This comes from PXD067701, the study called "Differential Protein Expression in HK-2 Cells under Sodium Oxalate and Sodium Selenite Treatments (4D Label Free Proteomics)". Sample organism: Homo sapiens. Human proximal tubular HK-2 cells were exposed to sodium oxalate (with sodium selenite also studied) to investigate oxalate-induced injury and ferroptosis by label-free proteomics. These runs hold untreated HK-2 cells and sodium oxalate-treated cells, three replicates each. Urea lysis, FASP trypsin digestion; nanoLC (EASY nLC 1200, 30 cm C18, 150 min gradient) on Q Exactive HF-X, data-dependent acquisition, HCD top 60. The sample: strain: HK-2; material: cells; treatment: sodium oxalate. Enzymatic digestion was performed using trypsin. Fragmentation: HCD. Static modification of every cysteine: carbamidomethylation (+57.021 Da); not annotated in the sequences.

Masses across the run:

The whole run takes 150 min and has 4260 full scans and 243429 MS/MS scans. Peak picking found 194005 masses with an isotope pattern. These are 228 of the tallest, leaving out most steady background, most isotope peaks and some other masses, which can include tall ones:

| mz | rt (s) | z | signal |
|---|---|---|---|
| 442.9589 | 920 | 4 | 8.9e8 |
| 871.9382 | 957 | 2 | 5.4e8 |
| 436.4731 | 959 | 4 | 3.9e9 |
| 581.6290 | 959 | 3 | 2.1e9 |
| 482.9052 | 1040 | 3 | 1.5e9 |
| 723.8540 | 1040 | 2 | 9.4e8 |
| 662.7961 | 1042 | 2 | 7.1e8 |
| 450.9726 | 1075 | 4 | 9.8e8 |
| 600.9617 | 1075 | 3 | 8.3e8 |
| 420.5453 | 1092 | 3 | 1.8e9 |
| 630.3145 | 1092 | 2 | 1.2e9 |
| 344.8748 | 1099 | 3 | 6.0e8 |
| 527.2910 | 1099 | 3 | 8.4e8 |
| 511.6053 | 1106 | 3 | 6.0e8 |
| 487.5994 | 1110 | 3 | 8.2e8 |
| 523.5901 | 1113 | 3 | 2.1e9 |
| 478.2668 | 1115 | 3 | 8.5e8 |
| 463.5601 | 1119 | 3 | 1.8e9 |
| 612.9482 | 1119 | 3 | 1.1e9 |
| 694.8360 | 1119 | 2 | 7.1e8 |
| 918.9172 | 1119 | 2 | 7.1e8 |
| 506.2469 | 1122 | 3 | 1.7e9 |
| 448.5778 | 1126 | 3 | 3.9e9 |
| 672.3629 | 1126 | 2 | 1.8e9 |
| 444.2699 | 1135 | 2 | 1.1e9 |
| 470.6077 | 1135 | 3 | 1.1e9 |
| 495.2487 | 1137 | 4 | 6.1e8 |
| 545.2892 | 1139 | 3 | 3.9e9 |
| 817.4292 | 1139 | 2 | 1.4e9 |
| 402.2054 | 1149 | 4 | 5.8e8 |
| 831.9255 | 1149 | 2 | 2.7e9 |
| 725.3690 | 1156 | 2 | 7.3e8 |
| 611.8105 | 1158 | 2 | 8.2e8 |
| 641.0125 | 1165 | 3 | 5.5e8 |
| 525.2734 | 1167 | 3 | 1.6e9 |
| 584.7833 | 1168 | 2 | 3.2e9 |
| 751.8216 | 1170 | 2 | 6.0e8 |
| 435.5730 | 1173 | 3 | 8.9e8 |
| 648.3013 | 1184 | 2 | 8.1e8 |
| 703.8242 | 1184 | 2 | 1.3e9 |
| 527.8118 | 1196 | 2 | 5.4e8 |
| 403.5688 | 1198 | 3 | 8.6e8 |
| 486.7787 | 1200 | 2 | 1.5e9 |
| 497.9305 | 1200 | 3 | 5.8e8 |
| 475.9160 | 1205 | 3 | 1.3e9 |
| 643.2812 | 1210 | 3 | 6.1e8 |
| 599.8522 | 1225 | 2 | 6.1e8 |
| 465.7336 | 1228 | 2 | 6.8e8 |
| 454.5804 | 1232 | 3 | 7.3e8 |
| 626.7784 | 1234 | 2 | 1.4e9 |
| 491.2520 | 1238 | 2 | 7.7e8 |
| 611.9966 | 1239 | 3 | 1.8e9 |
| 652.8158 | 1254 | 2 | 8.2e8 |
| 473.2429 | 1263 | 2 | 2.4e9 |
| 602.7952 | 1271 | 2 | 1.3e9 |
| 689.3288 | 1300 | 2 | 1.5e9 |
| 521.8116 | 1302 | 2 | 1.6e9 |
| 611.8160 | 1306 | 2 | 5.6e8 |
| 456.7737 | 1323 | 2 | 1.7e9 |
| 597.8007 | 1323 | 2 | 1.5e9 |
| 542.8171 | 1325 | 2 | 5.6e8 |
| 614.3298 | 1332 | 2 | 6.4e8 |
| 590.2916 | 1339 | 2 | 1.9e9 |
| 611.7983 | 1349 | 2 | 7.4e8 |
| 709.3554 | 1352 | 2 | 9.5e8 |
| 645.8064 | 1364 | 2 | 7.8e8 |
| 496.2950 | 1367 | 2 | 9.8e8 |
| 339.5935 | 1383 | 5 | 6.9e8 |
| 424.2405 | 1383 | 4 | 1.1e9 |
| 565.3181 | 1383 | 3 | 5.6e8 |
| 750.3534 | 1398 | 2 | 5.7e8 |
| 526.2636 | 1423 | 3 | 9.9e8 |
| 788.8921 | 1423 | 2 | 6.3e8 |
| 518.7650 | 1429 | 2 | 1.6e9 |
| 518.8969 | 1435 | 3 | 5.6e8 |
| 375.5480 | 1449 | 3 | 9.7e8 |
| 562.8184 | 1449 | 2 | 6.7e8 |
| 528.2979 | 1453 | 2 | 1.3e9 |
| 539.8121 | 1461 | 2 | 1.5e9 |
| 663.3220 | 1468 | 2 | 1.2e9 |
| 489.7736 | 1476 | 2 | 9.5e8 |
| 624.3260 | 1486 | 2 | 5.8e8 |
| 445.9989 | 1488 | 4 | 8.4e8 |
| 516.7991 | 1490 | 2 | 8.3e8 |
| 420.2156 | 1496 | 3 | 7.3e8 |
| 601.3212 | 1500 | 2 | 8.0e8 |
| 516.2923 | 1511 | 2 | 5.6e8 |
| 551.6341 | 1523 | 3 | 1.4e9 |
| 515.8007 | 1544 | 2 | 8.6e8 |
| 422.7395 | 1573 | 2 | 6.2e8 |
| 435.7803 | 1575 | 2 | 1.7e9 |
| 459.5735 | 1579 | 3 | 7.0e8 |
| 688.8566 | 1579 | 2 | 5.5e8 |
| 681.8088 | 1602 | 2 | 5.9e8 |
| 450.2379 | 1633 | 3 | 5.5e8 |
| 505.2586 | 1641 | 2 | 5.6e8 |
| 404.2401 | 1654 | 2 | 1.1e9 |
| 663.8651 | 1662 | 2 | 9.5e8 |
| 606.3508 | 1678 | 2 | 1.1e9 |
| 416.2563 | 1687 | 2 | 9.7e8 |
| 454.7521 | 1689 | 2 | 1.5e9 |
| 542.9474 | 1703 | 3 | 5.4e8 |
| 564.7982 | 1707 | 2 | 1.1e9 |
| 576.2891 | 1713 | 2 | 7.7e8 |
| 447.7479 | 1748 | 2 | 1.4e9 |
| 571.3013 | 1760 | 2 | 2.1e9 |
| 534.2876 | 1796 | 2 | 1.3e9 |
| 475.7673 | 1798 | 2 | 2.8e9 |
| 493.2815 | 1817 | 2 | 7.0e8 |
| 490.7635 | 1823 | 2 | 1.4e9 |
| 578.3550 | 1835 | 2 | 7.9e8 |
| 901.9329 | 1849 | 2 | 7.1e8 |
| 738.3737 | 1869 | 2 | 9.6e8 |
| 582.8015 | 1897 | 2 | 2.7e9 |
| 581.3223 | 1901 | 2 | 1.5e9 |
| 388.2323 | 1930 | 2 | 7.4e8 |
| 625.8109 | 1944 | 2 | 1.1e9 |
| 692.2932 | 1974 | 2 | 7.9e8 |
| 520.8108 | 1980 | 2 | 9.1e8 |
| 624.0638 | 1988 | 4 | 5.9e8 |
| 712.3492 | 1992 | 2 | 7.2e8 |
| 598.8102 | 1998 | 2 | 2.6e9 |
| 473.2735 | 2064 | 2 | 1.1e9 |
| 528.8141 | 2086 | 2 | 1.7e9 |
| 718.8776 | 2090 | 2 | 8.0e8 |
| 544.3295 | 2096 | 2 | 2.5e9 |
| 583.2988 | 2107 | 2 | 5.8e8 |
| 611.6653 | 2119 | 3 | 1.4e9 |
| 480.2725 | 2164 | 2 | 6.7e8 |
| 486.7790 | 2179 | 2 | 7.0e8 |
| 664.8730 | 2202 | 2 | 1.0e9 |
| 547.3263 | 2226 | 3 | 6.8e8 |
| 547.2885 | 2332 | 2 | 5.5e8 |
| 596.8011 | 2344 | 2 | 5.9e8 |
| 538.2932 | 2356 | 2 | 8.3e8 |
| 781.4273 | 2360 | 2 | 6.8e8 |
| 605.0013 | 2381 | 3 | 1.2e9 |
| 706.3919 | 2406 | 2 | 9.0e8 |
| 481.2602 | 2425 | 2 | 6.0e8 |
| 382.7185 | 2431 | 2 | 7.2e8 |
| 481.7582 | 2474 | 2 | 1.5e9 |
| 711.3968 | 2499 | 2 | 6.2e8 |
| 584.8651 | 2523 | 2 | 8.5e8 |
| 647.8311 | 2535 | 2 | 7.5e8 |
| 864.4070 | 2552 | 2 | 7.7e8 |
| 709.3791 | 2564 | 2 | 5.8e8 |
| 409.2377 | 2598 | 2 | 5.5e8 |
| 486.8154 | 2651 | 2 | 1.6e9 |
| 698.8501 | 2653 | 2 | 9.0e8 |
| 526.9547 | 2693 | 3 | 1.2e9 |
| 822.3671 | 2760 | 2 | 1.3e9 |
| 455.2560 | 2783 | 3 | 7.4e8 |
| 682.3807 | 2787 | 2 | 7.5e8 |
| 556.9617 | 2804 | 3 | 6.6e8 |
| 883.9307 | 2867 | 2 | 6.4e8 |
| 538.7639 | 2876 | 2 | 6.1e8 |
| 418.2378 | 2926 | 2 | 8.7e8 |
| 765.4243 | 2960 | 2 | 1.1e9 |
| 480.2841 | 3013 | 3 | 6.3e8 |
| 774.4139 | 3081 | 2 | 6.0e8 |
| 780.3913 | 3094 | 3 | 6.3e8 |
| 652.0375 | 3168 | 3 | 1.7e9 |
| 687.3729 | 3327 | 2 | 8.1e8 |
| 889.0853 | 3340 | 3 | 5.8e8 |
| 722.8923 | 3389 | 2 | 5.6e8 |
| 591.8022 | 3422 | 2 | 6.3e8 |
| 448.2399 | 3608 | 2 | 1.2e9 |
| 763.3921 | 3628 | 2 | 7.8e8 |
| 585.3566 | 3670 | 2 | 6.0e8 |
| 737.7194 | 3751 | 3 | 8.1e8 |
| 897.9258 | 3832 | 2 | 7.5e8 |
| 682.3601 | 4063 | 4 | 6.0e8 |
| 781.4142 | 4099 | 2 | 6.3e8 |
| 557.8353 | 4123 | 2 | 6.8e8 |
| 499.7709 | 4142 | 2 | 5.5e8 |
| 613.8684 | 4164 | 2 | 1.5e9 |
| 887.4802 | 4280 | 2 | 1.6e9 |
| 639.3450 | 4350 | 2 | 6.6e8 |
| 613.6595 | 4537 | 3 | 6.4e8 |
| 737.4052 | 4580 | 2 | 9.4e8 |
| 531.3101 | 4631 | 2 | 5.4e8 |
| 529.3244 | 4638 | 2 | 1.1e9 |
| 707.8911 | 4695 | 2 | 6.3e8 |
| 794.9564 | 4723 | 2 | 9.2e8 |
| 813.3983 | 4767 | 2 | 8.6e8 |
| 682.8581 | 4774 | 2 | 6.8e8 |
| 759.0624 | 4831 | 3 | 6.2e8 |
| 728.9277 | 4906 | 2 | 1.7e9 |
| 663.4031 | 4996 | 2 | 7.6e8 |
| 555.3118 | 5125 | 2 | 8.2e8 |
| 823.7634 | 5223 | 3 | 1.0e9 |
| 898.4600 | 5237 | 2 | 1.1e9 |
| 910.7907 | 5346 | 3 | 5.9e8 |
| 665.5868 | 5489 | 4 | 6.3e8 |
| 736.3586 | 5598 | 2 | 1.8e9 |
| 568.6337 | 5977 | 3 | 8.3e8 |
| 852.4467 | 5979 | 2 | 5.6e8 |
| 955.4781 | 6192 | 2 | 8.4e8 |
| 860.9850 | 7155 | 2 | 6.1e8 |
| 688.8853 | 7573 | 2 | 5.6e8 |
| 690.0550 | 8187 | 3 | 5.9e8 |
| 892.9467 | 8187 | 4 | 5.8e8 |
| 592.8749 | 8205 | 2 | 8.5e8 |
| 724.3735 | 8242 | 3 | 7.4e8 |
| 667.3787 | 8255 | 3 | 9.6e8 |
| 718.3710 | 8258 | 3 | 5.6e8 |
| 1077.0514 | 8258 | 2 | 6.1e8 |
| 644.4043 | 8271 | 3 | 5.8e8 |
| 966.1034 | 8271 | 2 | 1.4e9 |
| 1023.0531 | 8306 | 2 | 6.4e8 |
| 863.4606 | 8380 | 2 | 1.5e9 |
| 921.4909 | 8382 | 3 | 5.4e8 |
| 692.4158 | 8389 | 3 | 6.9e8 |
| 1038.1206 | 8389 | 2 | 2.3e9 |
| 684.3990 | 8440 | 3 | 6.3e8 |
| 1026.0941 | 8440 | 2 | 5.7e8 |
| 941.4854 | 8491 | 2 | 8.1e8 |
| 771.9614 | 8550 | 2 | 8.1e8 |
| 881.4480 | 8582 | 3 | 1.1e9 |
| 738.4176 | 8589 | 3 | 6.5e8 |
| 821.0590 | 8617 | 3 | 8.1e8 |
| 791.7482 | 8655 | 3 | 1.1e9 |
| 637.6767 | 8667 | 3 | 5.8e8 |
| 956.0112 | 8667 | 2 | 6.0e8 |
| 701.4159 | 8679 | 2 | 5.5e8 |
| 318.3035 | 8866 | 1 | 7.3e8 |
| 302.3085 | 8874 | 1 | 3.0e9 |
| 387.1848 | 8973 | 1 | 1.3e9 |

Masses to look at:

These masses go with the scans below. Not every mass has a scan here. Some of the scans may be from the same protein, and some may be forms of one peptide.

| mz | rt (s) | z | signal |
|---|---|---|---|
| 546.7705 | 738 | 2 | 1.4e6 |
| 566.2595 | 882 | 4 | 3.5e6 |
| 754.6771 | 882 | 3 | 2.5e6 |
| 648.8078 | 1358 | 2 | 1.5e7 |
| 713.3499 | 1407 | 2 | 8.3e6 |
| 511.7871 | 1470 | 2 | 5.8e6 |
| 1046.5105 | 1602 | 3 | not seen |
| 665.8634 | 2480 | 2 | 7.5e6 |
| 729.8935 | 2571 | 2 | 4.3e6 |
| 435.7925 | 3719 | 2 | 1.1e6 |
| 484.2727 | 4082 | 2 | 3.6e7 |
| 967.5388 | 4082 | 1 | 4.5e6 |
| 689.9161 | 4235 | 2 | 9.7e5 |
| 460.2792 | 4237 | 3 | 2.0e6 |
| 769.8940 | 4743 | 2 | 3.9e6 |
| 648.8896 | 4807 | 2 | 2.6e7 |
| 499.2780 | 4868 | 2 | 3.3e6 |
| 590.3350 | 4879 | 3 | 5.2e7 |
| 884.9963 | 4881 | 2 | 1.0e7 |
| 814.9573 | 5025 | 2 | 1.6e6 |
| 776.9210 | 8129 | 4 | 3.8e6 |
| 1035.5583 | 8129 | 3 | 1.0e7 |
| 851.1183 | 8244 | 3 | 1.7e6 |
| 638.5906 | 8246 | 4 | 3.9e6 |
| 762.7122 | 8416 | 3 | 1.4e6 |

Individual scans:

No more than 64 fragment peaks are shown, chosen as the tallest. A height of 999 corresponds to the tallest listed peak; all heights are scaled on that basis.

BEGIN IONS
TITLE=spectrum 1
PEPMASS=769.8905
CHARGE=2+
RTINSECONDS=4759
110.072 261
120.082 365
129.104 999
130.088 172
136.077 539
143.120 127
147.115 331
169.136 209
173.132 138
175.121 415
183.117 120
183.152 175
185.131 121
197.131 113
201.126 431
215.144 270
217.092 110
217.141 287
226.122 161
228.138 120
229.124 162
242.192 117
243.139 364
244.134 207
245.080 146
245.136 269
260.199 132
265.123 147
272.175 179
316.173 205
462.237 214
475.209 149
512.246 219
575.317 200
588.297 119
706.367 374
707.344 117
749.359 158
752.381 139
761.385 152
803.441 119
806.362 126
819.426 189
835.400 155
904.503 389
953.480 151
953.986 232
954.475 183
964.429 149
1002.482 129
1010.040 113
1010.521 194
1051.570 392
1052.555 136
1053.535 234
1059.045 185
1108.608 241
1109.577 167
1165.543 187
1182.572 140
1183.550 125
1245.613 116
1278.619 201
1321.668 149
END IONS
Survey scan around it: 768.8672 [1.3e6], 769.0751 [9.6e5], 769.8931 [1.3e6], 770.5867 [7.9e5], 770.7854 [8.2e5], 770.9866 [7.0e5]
Candidates:
  DEDKFTEILCLR: 85%
What each peak is:
y1: 175.121
y8: 1051.570
y7: 904.503
F immonium: 120.082
prec-NH3++: 761.385
b2: 245.080
y6: 803.441

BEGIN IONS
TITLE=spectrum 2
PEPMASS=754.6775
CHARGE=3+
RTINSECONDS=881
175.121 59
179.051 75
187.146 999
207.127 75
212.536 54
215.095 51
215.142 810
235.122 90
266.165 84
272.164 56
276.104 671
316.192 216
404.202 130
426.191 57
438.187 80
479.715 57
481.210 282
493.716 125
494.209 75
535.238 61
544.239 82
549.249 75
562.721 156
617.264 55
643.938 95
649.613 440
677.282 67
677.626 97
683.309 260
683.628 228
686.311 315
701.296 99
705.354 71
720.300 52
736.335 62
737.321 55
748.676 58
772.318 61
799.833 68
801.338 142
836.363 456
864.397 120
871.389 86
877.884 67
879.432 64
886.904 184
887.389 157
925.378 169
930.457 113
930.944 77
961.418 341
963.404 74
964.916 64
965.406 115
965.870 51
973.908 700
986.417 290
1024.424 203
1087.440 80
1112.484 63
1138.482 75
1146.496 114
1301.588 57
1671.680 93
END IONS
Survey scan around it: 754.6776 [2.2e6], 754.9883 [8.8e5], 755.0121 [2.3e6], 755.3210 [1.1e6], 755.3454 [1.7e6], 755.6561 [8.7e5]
Candidates:
  TLTPGGHAEHDGQPYCHKPC: 99%
What each peak is:
a2: 187.146
b2: 215.142
y17++: 973.908
y2: 276.104
y17+++: 649.613
y7: 961.418
PYCHK internal: 686.311
y7++: 481.210
b3: 316.192
y18++: 1024.424
y16++: 925.378
y3: 404.202
y17-NH3++: 965.406
y9: 1146.496
y5: 701.296
HK internal: 266.165
PGGHAE internal: 549.249
y1: 179.051
y13++: 799.833
y17-H2O++: 964.916
prec-H2O+++: 748.676
b13: 1301.588

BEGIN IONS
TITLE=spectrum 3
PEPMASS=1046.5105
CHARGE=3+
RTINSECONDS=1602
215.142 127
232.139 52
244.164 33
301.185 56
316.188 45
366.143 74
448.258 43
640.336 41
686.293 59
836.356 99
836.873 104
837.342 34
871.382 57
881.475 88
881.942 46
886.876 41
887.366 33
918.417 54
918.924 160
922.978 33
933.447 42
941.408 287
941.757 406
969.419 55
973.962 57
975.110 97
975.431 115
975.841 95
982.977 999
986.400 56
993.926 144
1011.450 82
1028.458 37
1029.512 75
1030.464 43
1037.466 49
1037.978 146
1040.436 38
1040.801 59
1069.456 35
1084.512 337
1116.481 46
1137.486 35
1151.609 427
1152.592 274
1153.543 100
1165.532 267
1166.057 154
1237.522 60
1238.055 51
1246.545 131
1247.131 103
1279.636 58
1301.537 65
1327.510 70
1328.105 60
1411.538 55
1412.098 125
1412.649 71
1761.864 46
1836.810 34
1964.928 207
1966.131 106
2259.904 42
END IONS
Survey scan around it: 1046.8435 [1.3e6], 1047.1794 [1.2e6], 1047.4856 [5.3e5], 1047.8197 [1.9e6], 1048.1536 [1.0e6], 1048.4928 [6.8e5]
Against scan 2, the neutral mass is about 875.50 Da heavier. Shared peaks include scan 2's b2 and b3. Moved by the same mass: scan 2's y2 to 1151.609 (y10 here).
Candidates:
  TLTPGGHAEHDGQPYCHKPCYGILFGPK: 90%
What each peak is:
y16++: 982.977
y10: 1151.609
y16: 1964.928
b2: 215.142
y26+++: 975.110
prec-NH3+++: 1040.801
y3: 301.185
b3: 316.188
y4: 448.258
y11++: 640.336
y2: 244.164

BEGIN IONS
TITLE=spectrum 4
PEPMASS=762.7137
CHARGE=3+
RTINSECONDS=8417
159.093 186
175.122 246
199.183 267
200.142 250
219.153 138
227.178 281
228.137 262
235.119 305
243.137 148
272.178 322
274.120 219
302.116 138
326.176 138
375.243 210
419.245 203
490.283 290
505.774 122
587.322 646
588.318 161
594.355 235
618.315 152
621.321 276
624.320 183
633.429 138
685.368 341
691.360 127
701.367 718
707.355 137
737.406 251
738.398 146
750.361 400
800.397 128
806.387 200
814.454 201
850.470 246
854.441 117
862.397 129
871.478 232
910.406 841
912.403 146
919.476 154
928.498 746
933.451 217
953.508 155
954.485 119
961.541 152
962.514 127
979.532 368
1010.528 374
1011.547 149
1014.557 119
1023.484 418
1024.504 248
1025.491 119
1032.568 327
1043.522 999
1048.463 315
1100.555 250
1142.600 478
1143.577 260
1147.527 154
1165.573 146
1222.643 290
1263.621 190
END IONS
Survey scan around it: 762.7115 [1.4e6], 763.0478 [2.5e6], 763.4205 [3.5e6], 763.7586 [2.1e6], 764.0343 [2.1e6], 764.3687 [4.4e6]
Candidates:
  FVPHIPFDFYLCEMAFPR: 90%
What each peak is:
y7: 910.406
y8: 1023.484
y6: 750.361
y2: 272.178
y4: 490.283
y5: 621.321
b9: 1100.555
y1: 175.122
b5: 594.355
y3: 419.245
b10: 1263.621
b8: 953.508
a2: 219.153

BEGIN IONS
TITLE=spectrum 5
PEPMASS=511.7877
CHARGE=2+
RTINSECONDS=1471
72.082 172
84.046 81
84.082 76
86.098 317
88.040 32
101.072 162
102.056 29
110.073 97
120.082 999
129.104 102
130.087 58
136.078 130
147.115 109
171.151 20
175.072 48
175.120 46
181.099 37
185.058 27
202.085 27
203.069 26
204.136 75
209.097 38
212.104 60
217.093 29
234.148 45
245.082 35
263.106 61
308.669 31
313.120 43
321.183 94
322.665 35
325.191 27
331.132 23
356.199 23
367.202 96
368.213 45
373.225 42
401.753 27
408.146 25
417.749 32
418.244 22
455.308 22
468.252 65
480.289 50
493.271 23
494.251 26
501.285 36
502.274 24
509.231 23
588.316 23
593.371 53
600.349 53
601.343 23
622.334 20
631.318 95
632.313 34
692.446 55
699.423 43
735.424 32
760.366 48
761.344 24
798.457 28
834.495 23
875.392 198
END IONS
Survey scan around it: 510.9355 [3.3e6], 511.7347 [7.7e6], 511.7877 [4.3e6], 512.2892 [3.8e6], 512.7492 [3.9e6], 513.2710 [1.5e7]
Candidates:
  DSQVIIYGK: 99%
What each peak is:
L/I immonium: 86.098
V immonium: 72.082
Q immonium: 101.072
Y immonium: 136.078
y1: 147.115
y1-H2O: 129.104
y3: 367.202
Q-NH3 immonium: 84.046
K-NH3 immonium: 84.082
y2: 204.136
y1-NH3: 130.087
y6: 692.446
y5: 593.371
y4: 480.289
a2: 175.072
b3-H2O: 313.120
a1: 88.040
b2-H2O: 185.058
b2: 203.069
b3: 331.132

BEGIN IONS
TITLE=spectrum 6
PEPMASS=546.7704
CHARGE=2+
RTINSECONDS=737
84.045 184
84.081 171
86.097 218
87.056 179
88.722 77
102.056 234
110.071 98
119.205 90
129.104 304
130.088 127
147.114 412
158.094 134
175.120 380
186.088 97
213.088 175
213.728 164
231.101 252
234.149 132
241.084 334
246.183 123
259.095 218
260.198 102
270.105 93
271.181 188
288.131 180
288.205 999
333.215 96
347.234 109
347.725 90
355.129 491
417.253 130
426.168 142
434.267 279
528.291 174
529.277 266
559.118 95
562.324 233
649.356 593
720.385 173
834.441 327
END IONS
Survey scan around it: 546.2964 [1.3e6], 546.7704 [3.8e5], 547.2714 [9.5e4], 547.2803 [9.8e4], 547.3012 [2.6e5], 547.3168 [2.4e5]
Candidates:
  EENASQSTVK: 99%
What each peak is:
y6: 649.356
b3-H2O: 355.129
y1: 147.114
b2-H2O: 241.084
y8: 834.441
y1-H2O: 129.104
y4: 434.267
a2: 231.101
a1: 102.056
y5: 562.324
b2: 259.095
E-H2O immonium: 84.045
N immonium: 87.056
y7: 720.385
K-NH3 immonium: 84.081
b4-H2O: 426.168
NA-CO internal: 158.094
y1-NH3: 130.088
y2: 246.183
y3: 347.234
NA internal: 186.088

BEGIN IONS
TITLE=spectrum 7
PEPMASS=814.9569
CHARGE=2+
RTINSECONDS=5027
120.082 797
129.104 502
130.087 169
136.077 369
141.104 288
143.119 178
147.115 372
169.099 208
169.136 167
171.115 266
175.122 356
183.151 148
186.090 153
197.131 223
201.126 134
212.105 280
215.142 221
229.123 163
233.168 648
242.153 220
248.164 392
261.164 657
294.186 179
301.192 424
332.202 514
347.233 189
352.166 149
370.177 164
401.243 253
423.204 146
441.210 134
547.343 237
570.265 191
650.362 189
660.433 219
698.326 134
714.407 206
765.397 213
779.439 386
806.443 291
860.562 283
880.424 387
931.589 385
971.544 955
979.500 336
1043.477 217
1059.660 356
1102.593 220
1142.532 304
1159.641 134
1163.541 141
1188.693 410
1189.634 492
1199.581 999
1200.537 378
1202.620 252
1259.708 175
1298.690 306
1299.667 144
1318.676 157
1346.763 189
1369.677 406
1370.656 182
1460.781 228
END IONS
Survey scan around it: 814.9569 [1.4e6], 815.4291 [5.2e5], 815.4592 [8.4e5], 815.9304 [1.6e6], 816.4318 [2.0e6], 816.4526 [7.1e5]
Candidates:
  APNSAEQASILSLVTK: 99%
What each peak is:
y1-H2O: 129.104
y11: 1188.693
y2: 248.164
y15++: 779.439
y9: 931.589
y1: 147.115
y10: 1059.660
prec-NH3++: 806.443
a2: 141.104
y8: 860.562
SILS internal: 401.243
y5: 547.343
y14: 1460.781
y6: 660.433
b2: 169.099
b6: 570.265
y3: 347.233
y13: 1346.763
y12: 1259.708
y1-NH3: 130.087
b4: 370.177
b4-H2O: 352.166
b5-H2O: 423.204
b5: 441.210
b7: 698.326

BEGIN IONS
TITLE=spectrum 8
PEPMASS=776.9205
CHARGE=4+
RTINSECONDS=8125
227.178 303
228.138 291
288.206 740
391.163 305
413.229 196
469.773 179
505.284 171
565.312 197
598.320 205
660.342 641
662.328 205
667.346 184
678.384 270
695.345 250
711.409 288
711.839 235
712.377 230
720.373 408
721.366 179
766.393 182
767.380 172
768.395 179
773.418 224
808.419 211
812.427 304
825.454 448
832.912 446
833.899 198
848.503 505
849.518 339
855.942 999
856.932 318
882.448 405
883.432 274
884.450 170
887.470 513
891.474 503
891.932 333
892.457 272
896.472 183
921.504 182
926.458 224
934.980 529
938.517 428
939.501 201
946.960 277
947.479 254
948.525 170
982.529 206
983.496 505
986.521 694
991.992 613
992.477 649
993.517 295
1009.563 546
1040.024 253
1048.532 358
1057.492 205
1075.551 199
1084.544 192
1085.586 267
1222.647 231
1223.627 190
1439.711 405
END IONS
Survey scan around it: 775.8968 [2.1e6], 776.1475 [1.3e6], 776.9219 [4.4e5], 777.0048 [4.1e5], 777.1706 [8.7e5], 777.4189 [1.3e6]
Candidates:
  IIQENLNLALNSASAIGCHVVNIGAEDLR: 99%
What each peak is:
y16++: 855.942
y2: 288.206
y9: 986.521
y6: 660.342
y19++: 991.992
b9: 1009.563
y18++: 934.980
y8: 887.470
b7: 825.454
b8: 938.517
y27++++: 720.373
y17-H2O++: 882.448
y13: 1439.711
y20++: 1048.532
y15++: 812.427
b2: 227.178
b6: 711.409
y10: 1085.586
y20-NH3++: 1040.024
y13-NH3++: 711.839
y11: 1222.647
y18-NH3++: 926.458
y7: 773.418
b7-NH3: 808.419
b5: 598.320
y21-NH3++: 1075.551
b8-NH3: 921.504
y14-NH3++: 768.395

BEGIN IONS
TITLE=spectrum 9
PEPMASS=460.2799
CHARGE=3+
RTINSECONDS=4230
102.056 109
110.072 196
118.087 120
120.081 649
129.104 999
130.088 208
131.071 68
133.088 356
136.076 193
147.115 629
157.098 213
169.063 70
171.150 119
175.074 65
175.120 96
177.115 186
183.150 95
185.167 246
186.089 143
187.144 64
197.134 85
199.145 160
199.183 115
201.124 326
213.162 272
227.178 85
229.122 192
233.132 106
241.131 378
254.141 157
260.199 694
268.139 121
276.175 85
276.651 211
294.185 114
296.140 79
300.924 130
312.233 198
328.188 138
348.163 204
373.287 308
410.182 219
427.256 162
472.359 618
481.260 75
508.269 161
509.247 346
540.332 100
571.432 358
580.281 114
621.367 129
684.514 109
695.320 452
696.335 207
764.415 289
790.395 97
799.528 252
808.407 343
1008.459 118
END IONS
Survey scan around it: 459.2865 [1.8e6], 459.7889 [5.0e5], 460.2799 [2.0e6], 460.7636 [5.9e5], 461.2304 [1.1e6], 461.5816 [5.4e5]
Candidates:
  TGHNVADLVVILK: 99%
What each peak is:
y1-H2O: 129.104
y2: 260.199
y1: 147.115
y4: 472.359
b7: 695.320
y5: 571.432
b5: 509.247
b8: 808.407
y3: 373.287
y7: 799.528
b4: 410.182
y1-NH3: 130.088
b7++: 348.163
LVV internal: 312.233
H immonium: 110.072
DLV internal: 328.188
a3: 268.139
b6: 580.281
y6: 684.514
b8-H2O: 790.395
b3: 296.140
a5: 481.260
y3++: 187.144

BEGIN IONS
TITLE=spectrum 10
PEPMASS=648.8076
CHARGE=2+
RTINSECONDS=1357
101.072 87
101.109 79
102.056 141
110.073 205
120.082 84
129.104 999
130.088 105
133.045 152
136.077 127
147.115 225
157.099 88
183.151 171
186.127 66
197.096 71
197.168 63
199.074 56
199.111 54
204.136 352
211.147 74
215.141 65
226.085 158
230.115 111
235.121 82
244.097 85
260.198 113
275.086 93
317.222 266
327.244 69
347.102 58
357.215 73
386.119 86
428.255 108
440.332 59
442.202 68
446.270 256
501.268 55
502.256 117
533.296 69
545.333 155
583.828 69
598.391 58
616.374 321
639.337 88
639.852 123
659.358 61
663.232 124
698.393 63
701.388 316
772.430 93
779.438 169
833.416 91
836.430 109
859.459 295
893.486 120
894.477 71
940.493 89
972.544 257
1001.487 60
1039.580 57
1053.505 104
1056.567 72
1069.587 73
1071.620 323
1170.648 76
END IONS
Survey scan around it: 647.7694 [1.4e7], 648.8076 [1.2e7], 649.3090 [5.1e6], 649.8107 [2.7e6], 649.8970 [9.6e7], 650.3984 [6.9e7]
Candidates:
  ENCNYAVELGK: 99%
What each peak is:
y1-H2O: 129.104
y2: 204.136
y6: 616.374
y3: 317.222
y4: 446.270
y1: 147.115
y7: 779.438
b2-H2O: 226.085
y5: 545.333
C(cam) immonium: 133.045
a1: 102.056
Y immonium: 136.077
b5-H2O: 663.232
y8: 893.486
y4-H2O: 428.255
y1-NH3: 130.088
y9: 1053.505
b3-H2O: 386.119
b2: 244.097
K immonium: 101.109
y2-H2O: 186.127

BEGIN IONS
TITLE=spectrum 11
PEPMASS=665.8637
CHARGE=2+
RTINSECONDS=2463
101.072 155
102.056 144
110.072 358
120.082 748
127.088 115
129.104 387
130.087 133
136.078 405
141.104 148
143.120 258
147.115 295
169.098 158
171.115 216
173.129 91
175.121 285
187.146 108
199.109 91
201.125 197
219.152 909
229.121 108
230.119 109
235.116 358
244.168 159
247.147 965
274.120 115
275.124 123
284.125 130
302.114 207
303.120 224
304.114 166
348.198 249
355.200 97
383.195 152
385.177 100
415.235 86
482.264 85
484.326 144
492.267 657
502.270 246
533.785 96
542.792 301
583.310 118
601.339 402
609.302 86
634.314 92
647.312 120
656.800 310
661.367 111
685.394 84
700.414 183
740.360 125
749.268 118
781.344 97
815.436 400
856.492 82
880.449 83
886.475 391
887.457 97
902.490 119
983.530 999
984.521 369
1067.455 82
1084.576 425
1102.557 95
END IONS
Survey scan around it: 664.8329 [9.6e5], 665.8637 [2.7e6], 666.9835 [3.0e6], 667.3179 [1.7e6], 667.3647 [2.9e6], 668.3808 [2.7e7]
Candidates:
  FVTPADVVSGNPK: 99%
What each peak is:
y10: 983.530
b2: 247.147
a2: 219.152
F immonium: 120.082
y10++: 492.267
y11: 1084.576
y6: 601.339
y8: 815.436
y9: 886.475
y1-H2O: 129.104
y11++: 542.792
y1: 147.115
b3: 348.198
y5: 502.270
TP-CO internal: 171.115
VT internal: 201.125
y7: 700.414
y2: 244.168
PA internal: 169.098
PADV internal: 383.195
PA-CO internal: 141.104
y1-NH3: 130.087
TPAD internal: 385.177
y11-H2O++: 533.785
TP internal: 199.109
VT-CO internal: 173.129
y4: 415.235
PADVV internal: 482.264

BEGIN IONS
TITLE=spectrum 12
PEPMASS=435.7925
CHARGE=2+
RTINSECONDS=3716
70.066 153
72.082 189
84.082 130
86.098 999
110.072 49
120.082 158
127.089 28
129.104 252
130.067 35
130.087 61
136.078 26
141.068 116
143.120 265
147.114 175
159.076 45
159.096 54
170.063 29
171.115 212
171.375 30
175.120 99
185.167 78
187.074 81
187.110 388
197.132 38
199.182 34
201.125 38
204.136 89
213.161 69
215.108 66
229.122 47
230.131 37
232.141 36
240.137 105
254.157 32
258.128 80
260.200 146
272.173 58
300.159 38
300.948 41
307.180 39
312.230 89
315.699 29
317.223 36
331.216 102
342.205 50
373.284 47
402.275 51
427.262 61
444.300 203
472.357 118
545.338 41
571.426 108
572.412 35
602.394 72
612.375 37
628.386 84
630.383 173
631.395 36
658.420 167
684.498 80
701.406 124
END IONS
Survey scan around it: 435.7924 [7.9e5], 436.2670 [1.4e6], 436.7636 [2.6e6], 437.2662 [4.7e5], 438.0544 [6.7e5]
Relative to scan 9, this peptide measures about 508.25 Da lighter. Recurring here: scan 9's y1, y2, y3, y4, y5 and y6. Moved by the same mass: that scan's b7 to 187.074 (b2 here), b8 to 300.159 (b3 here).
Candidates:
  ADLVVILK: 99%
What each peak is:
L/I immonium: 86.098
y1-H2O: 129.104
V immonium: 72.082
y1: 147.114
y2: 260.200
K-NH3 immonium: 84.082
y4: 472.357
y5: 571.426
LVV internal: 312.230
b2: 187.074
y6: 684.498
DLVV internal: 427.262
y1-NH3: 130.087
y3: 373.284
a2: 159.076
b3: 300.159

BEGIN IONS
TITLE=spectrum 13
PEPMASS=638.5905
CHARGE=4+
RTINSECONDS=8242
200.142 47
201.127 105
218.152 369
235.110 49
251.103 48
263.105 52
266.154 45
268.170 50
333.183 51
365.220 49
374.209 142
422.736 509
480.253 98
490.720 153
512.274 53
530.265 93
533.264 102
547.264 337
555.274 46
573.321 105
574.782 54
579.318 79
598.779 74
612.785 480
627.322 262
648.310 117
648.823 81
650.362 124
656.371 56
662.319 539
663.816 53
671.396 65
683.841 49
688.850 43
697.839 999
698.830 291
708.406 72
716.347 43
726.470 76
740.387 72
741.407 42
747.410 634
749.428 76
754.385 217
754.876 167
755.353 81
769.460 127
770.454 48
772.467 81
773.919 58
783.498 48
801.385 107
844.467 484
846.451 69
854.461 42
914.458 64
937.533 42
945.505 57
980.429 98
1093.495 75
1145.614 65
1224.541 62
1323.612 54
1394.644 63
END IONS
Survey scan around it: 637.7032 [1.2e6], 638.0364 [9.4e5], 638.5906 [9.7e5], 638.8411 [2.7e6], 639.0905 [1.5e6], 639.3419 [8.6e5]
Candidates:
  GDLSGHFEHLMVALVTPPAVFDAK: 99%
What each peak is:
b13++: 697.839
y7: 747.410
b12++: 662.319
y8++: 422.736
y8: 844.467
b11++: 612.785
y2: 218.152
b10++: 547.264
PPAVFD internal: 627.322
b14++: 754.385
b9++: 490.720
y7++: 374.209
y6: 650.362
y2-NH3: 201.127
y4: 480.253
b9: 980.429
PAVFD internal: 530.265
y5: 579.318
b10: 1093.495
b21+++: 740.387
b13: 1394.644
b11: 1224.541
y9: 945.505
b12: 1323.612
FD internal: 263.105
y3: 333.183
PAV internal: 268.170
PPAV internal: 365.220
FD-CO internal: 235.110
y2-H2O: 200.142
PPA internal: 266.154

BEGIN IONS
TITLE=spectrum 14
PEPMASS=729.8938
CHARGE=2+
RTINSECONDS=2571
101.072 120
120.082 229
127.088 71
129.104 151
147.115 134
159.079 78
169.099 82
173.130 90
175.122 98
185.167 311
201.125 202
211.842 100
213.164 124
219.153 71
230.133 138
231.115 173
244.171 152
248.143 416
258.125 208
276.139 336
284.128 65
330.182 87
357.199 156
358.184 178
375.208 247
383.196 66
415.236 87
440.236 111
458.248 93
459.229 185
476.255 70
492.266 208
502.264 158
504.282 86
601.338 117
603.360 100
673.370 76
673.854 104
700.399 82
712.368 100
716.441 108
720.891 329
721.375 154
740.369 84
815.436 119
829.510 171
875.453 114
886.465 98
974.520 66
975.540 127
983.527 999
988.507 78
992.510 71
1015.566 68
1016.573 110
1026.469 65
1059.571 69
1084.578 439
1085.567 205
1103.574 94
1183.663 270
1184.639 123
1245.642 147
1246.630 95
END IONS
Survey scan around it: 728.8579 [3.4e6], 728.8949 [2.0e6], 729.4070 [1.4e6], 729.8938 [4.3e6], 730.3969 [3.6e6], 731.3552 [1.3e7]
Relative to scan 11, this peptide measures about 128.06 Da heavier. The peaks in common include that scan's y5, y6, y7, y8, y9, y10, y10++ and y11. Moved by the same mass: scan 11's b2 to 375.208 (b3 here), b3 to 476.255 (b4 here).
Candidates:
  QFVTPADVVSGNPK: 99%
What each peak is:
y10: 983.527
y11: 1084.578
a2: 248.143
b2: 276.139
prec-H2O++: 720.891
y12: 1183.663
b3: 375.208
F immonium: 120.082
b2-H2O: 258.125
y10++: 492.266
VT internal: 201.125
b4-NH3: 459.229
b3-NH3: 358.184
y5: 502.264
b3-H2O: 357.199
prec-NH3++: 721.375
y2: 244.171
y1-H2O: 129.104
y1: 147.115
a1: 101.072
y8: 815.436
y6: 601.338
y9: 886.465
b4-H2O: 458.248
VT-CO internal: 173.130
y4: 415.236
y7: 700.399
PA internal: 169.099
b4: 476.255
PADV internal: 383.196
PAD internal: 284.128

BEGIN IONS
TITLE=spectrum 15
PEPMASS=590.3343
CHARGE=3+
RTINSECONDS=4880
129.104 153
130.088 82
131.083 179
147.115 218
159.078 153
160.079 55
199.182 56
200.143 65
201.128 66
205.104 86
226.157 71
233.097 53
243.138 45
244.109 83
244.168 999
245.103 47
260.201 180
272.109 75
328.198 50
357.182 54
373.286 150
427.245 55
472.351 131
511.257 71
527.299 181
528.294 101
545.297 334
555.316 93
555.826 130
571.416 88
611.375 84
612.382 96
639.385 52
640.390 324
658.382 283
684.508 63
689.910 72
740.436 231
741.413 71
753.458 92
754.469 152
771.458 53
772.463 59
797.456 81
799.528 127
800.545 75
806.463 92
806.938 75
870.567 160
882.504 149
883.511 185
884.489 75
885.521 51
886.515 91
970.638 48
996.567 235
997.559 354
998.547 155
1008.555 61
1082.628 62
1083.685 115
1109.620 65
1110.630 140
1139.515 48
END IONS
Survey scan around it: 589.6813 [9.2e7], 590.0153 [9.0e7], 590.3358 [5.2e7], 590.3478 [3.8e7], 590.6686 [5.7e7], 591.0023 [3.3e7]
Relative to scan 9, this peptide measures about 390.16 Da heavier. Shared peaks include scan 9's y1, y2, y3, y4, y6 and y7.
Candidates:
  GTMTTGHNVADLVVILK: 99%
What each peak is:
y14++: 740.436
y1: 147.115
y2: 260.201
a2: 131.083
y8: 870.567
y1-H2O: 129.104
b2: 159.078
y3: 373.286
y4: 472.351
y7: 799.528
y10: 1083.685
y5: 571.416
y1-NH3: 130.088
y15-NH3++: 797.456
b3-H2O: 272.109
y13++: 689.910
y6: 684.508
y12++: 639.385

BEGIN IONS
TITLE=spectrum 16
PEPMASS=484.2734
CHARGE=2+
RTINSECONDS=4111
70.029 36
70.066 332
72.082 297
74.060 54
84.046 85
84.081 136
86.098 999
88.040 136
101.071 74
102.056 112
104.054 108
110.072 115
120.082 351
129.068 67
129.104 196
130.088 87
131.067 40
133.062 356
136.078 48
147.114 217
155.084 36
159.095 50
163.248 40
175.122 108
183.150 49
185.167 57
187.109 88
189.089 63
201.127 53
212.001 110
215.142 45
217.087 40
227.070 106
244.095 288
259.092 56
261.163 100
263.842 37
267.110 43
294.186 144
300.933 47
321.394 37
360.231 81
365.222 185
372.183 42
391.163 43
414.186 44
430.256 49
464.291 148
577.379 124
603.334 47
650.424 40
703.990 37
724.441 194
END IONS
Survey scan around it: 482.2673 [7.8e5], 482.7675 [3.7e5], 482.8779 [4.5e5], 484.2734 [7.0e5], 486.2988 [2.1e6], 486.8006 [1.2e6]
Candidates:
  DQFLVAFK: 99%
What each peak is:
L/I immonium: 86.098
F immonium: 120.082
V immonium: 72.082
b2: 244.095
y1: 147.114
y1-H2O: 129.104
y6: 724.441
y3: 365.222
y4: 464.291
y2: 294.186
a1: 88.040
K-NH3 immonium: 84.081
y5: 577.379
b2-NH3: 227.070
FL internal: 261.163
y1-NH3: 130.088
Q-NH3 immonium: 84.046
FLV internal: 360.231
Q immonium: 101.071
b3: 391.163

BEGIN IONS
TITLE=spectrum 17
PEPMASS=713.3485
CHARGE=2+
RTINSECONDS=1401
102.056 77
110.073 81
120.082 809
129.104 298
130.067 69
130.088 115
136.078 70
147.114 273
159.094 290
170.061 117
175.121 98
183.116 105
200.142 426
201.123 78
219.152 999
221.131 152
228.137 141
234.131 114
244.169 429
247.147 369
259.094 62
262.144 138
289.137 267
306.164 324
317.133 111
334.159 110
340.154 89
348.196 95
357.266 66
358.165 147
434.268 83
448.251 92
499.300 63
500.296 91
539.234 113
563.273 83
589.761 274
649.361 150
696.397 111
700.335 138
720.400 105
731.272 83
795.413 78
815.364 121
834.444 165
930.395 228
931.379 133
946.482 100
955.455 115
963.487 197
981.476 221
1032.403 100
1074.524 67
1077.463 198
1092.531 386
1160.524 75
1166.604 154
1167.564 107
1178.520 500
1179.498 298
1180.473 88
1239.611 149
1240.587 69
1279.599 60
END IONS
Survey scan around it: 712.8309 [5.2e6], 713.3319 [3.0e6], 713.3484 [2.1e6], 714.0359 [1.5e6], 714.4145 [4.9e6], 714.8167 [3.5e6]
Compared with scan 6, this peptide measures about 333.16 Da heavier. The peaks in common include that scan's y1, y4, y6, y7 and y8.
Candidates:
  WFEENASQSTVK: 99%
What each peak is:
F immonium: 120.082
y10: 1092.531
a2: 306.164
y1-H2O: 129.104
W immonium: 159.094
y1: 147.114
y9: 963.487
y8: 834.444
y6: 649.361
y11: 1239.611
y1-NH3: 130.088
b2: 334.159
y7: 720.400
y4: 434.268
E immonium: 102.056
y10-H2O: 1074.524

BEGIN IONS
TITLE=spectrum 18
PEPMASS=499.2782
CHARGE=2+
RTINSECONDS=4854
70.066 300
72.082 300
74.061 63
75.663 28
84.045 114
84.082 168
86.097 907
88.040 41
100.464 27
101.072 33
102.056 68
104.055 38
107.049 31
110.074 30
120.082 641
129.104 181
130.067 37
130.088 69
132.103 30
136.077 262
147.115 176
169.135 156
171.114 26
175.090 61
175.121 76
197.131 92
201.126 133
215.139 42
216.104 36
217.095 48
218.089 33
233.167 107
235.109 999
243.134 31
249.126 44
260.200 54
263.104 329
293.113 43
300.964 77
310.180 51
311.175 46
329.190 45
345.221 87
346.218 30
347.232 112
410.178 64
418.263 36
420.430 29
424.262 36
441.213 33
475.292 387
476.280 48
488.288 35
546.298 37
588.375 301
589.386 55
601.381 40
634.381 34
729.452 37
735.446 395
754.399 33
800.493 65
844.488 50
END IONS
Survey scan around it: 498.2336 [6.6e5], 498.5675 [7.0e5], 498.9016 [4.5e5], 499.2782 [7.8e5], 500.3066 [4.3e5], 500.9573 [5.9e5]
Candidates:
  DFFLGASLK: 99%
What each peak is:
a2: 235.109
L/I immonium: 86.097
F immonium: 120.082
y7: 735.446
y5: 475.292
b2: 263.104
y6: 588.375
y1-H2O: 129.104
y1: 147.115
K-NH3 immonium: 84.082
y4-NH3++: 201.126
y3: 347.232
y1-NH3: 130.088
b3: 410.178
y2: 260.200
a1: 88.040
y4: 418.263
LG internal: 171.114

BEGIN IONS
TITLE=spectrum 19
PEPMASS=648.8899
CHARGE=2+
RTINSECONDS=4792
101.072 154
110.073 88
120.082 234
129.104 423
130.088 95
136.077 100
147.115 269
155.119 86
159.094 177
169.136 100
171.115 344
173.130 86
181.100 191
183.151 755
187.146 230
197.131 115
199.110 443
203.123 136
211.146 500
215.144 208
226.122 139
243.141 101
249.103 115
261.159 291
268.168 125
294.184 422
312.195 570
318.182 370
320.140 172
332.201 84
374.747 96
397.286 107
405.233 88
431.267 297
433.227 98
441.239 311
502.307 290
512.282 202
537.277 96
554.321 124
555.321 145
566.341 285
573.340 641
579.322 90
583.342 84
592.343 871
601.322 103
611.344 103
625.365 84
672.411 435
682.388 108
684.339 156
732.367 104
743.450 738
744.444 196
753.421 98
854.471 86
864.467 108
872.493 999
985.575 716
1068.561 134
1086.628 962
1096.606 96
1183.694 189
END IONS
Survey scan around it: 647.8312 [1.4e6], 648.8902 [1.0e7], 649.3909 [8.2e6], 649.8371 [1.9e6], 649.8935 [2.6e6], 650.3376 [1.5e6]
Candidates:
  LPTLEAVAALGNK: 99%
What each peak is:
y9: 872.493
y11: 1086.628
y12++: 592.343
a2: 183.151
y8: 743.450
y10: 985.575
y6: 573.340
b3: 312.195
b2: 211.146
PT internal: 199.110
y7: 672.411
y1-H2O: 129.104
b3-H2O: 294.184
y3: 318.182
AV internal: 171.115
PTLE internal: 441.239
y4: 431.267
y2: 261.159
y5: 502.307
y1: 147.115
PT-H2O internal: 181.100
y12: 1183.694
b5: 554.321
PTLEAV internal: 611.344
y1-NH3: 130.088
y9-H2O: 854.471
b6: 625.365
y12-H2O++: 583.342

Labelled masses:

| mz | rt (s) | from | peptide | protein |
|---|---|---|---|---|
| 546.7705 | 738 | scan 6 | EENASQSTVK | ILF2 |
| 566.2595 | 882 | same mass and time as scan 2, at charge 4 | TLTPGGHAEHDGQPYCHKPC | CRIP2 |
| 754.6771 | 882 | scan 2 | TLTPGGHAEHDGQPYCHKPC | CRIP2 |
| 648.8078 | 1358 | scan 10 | ENCNYAVELGK | PLS3 (or a close relative) |
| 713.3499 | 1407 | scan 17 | WFEENASQSTVK | ILF2 |
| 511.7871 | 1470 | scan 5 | DSQVIIYGK | SACM1L |
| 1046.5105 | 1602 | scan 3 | TLTPGGHAEHDGQPYCHKPCYGILFGPK | CRIP2 |
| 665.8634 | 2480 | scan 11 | FVTPADVVSGNPK | PLS3 (or a close relative) |
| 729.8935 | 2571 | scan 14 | QFVTPADVVSGNPK | PLS3 (or a close relative) |
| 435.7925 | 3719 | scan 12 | ADLVVILK | ILF2 |
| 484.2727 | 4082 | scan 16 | DQFLVAFK | ATP5F1C |
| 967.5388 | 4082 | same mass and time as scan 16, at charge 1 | DQFLVAFK | ATP5F1C |
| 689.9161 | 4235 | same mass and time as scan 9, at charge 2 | TGHNVADLVVILK | ILF2 |
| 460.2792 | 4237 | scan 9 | TGHNVADLVVILK | ILF2 |
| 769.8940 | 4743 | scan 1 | DEDKFTEILCLR | ANXA3 |
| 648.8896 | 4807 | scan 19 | LPTLEAVAALGNK | ILF2 |
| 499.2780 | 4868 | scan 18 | DFFLGASLK | RPS2 |
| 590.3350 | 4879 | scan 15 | GTMTTGHNVADLVVILK | ILF2 |
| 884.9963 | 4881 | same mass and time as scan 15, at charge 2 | GTMTTGHNVADLVVILK | ILF2 |
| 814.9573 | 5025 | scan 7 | APNSAEQASILSLVTK | ILF2 |
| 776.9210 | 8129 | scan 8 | IIQENLNLALNSASAIGCHVVNIGAEDLR | PLS3 |
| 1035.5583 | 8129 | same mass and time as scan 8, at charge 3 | IIQENLNLALNSASAIGCHVVNIGAEDLR | PLS3 |
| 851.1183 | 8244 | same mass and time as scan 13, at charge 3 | GDLSGHFEHLMVALVTPPAVFDAK | ANXA3 |
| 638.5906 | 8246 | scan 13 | GDLSGHFEHLMVALVTPPAVFDAK | ANXA3 |
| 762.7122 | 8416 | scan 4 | FVPHIPFDFYLCEMAFPR | ILF2 |

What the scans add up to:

- Scans 1 and 13: 2 peptides of Annexin A3 (ANXA3, P12429). These scans cover residues 74-97 and 193-204 of its 323 residues.
- Scans 2 and 3: 2 peptides of Cysteine-rich protein 2 (CRIP2, P52943). These scans cover residues 159-186 of its 208 residues.
- Scans 4, 6, 7, 9, 12, 15, 17 and 19: 8 peptides of Interleukin enhancer-binding factor 2 (ILF2, Q12905). These scans cover residues 26-43, 65-80, 111-127, 129-141 and 210-221 of its 390 residues.
- Scans 8, 10, 11 and 14: 4 peptides of Plastin-3 (PLS3, P13797). These scans cover residues 192-220, 351-364 and 461-471 of its 630 residues. 3 of the peptides could also come from a close relative.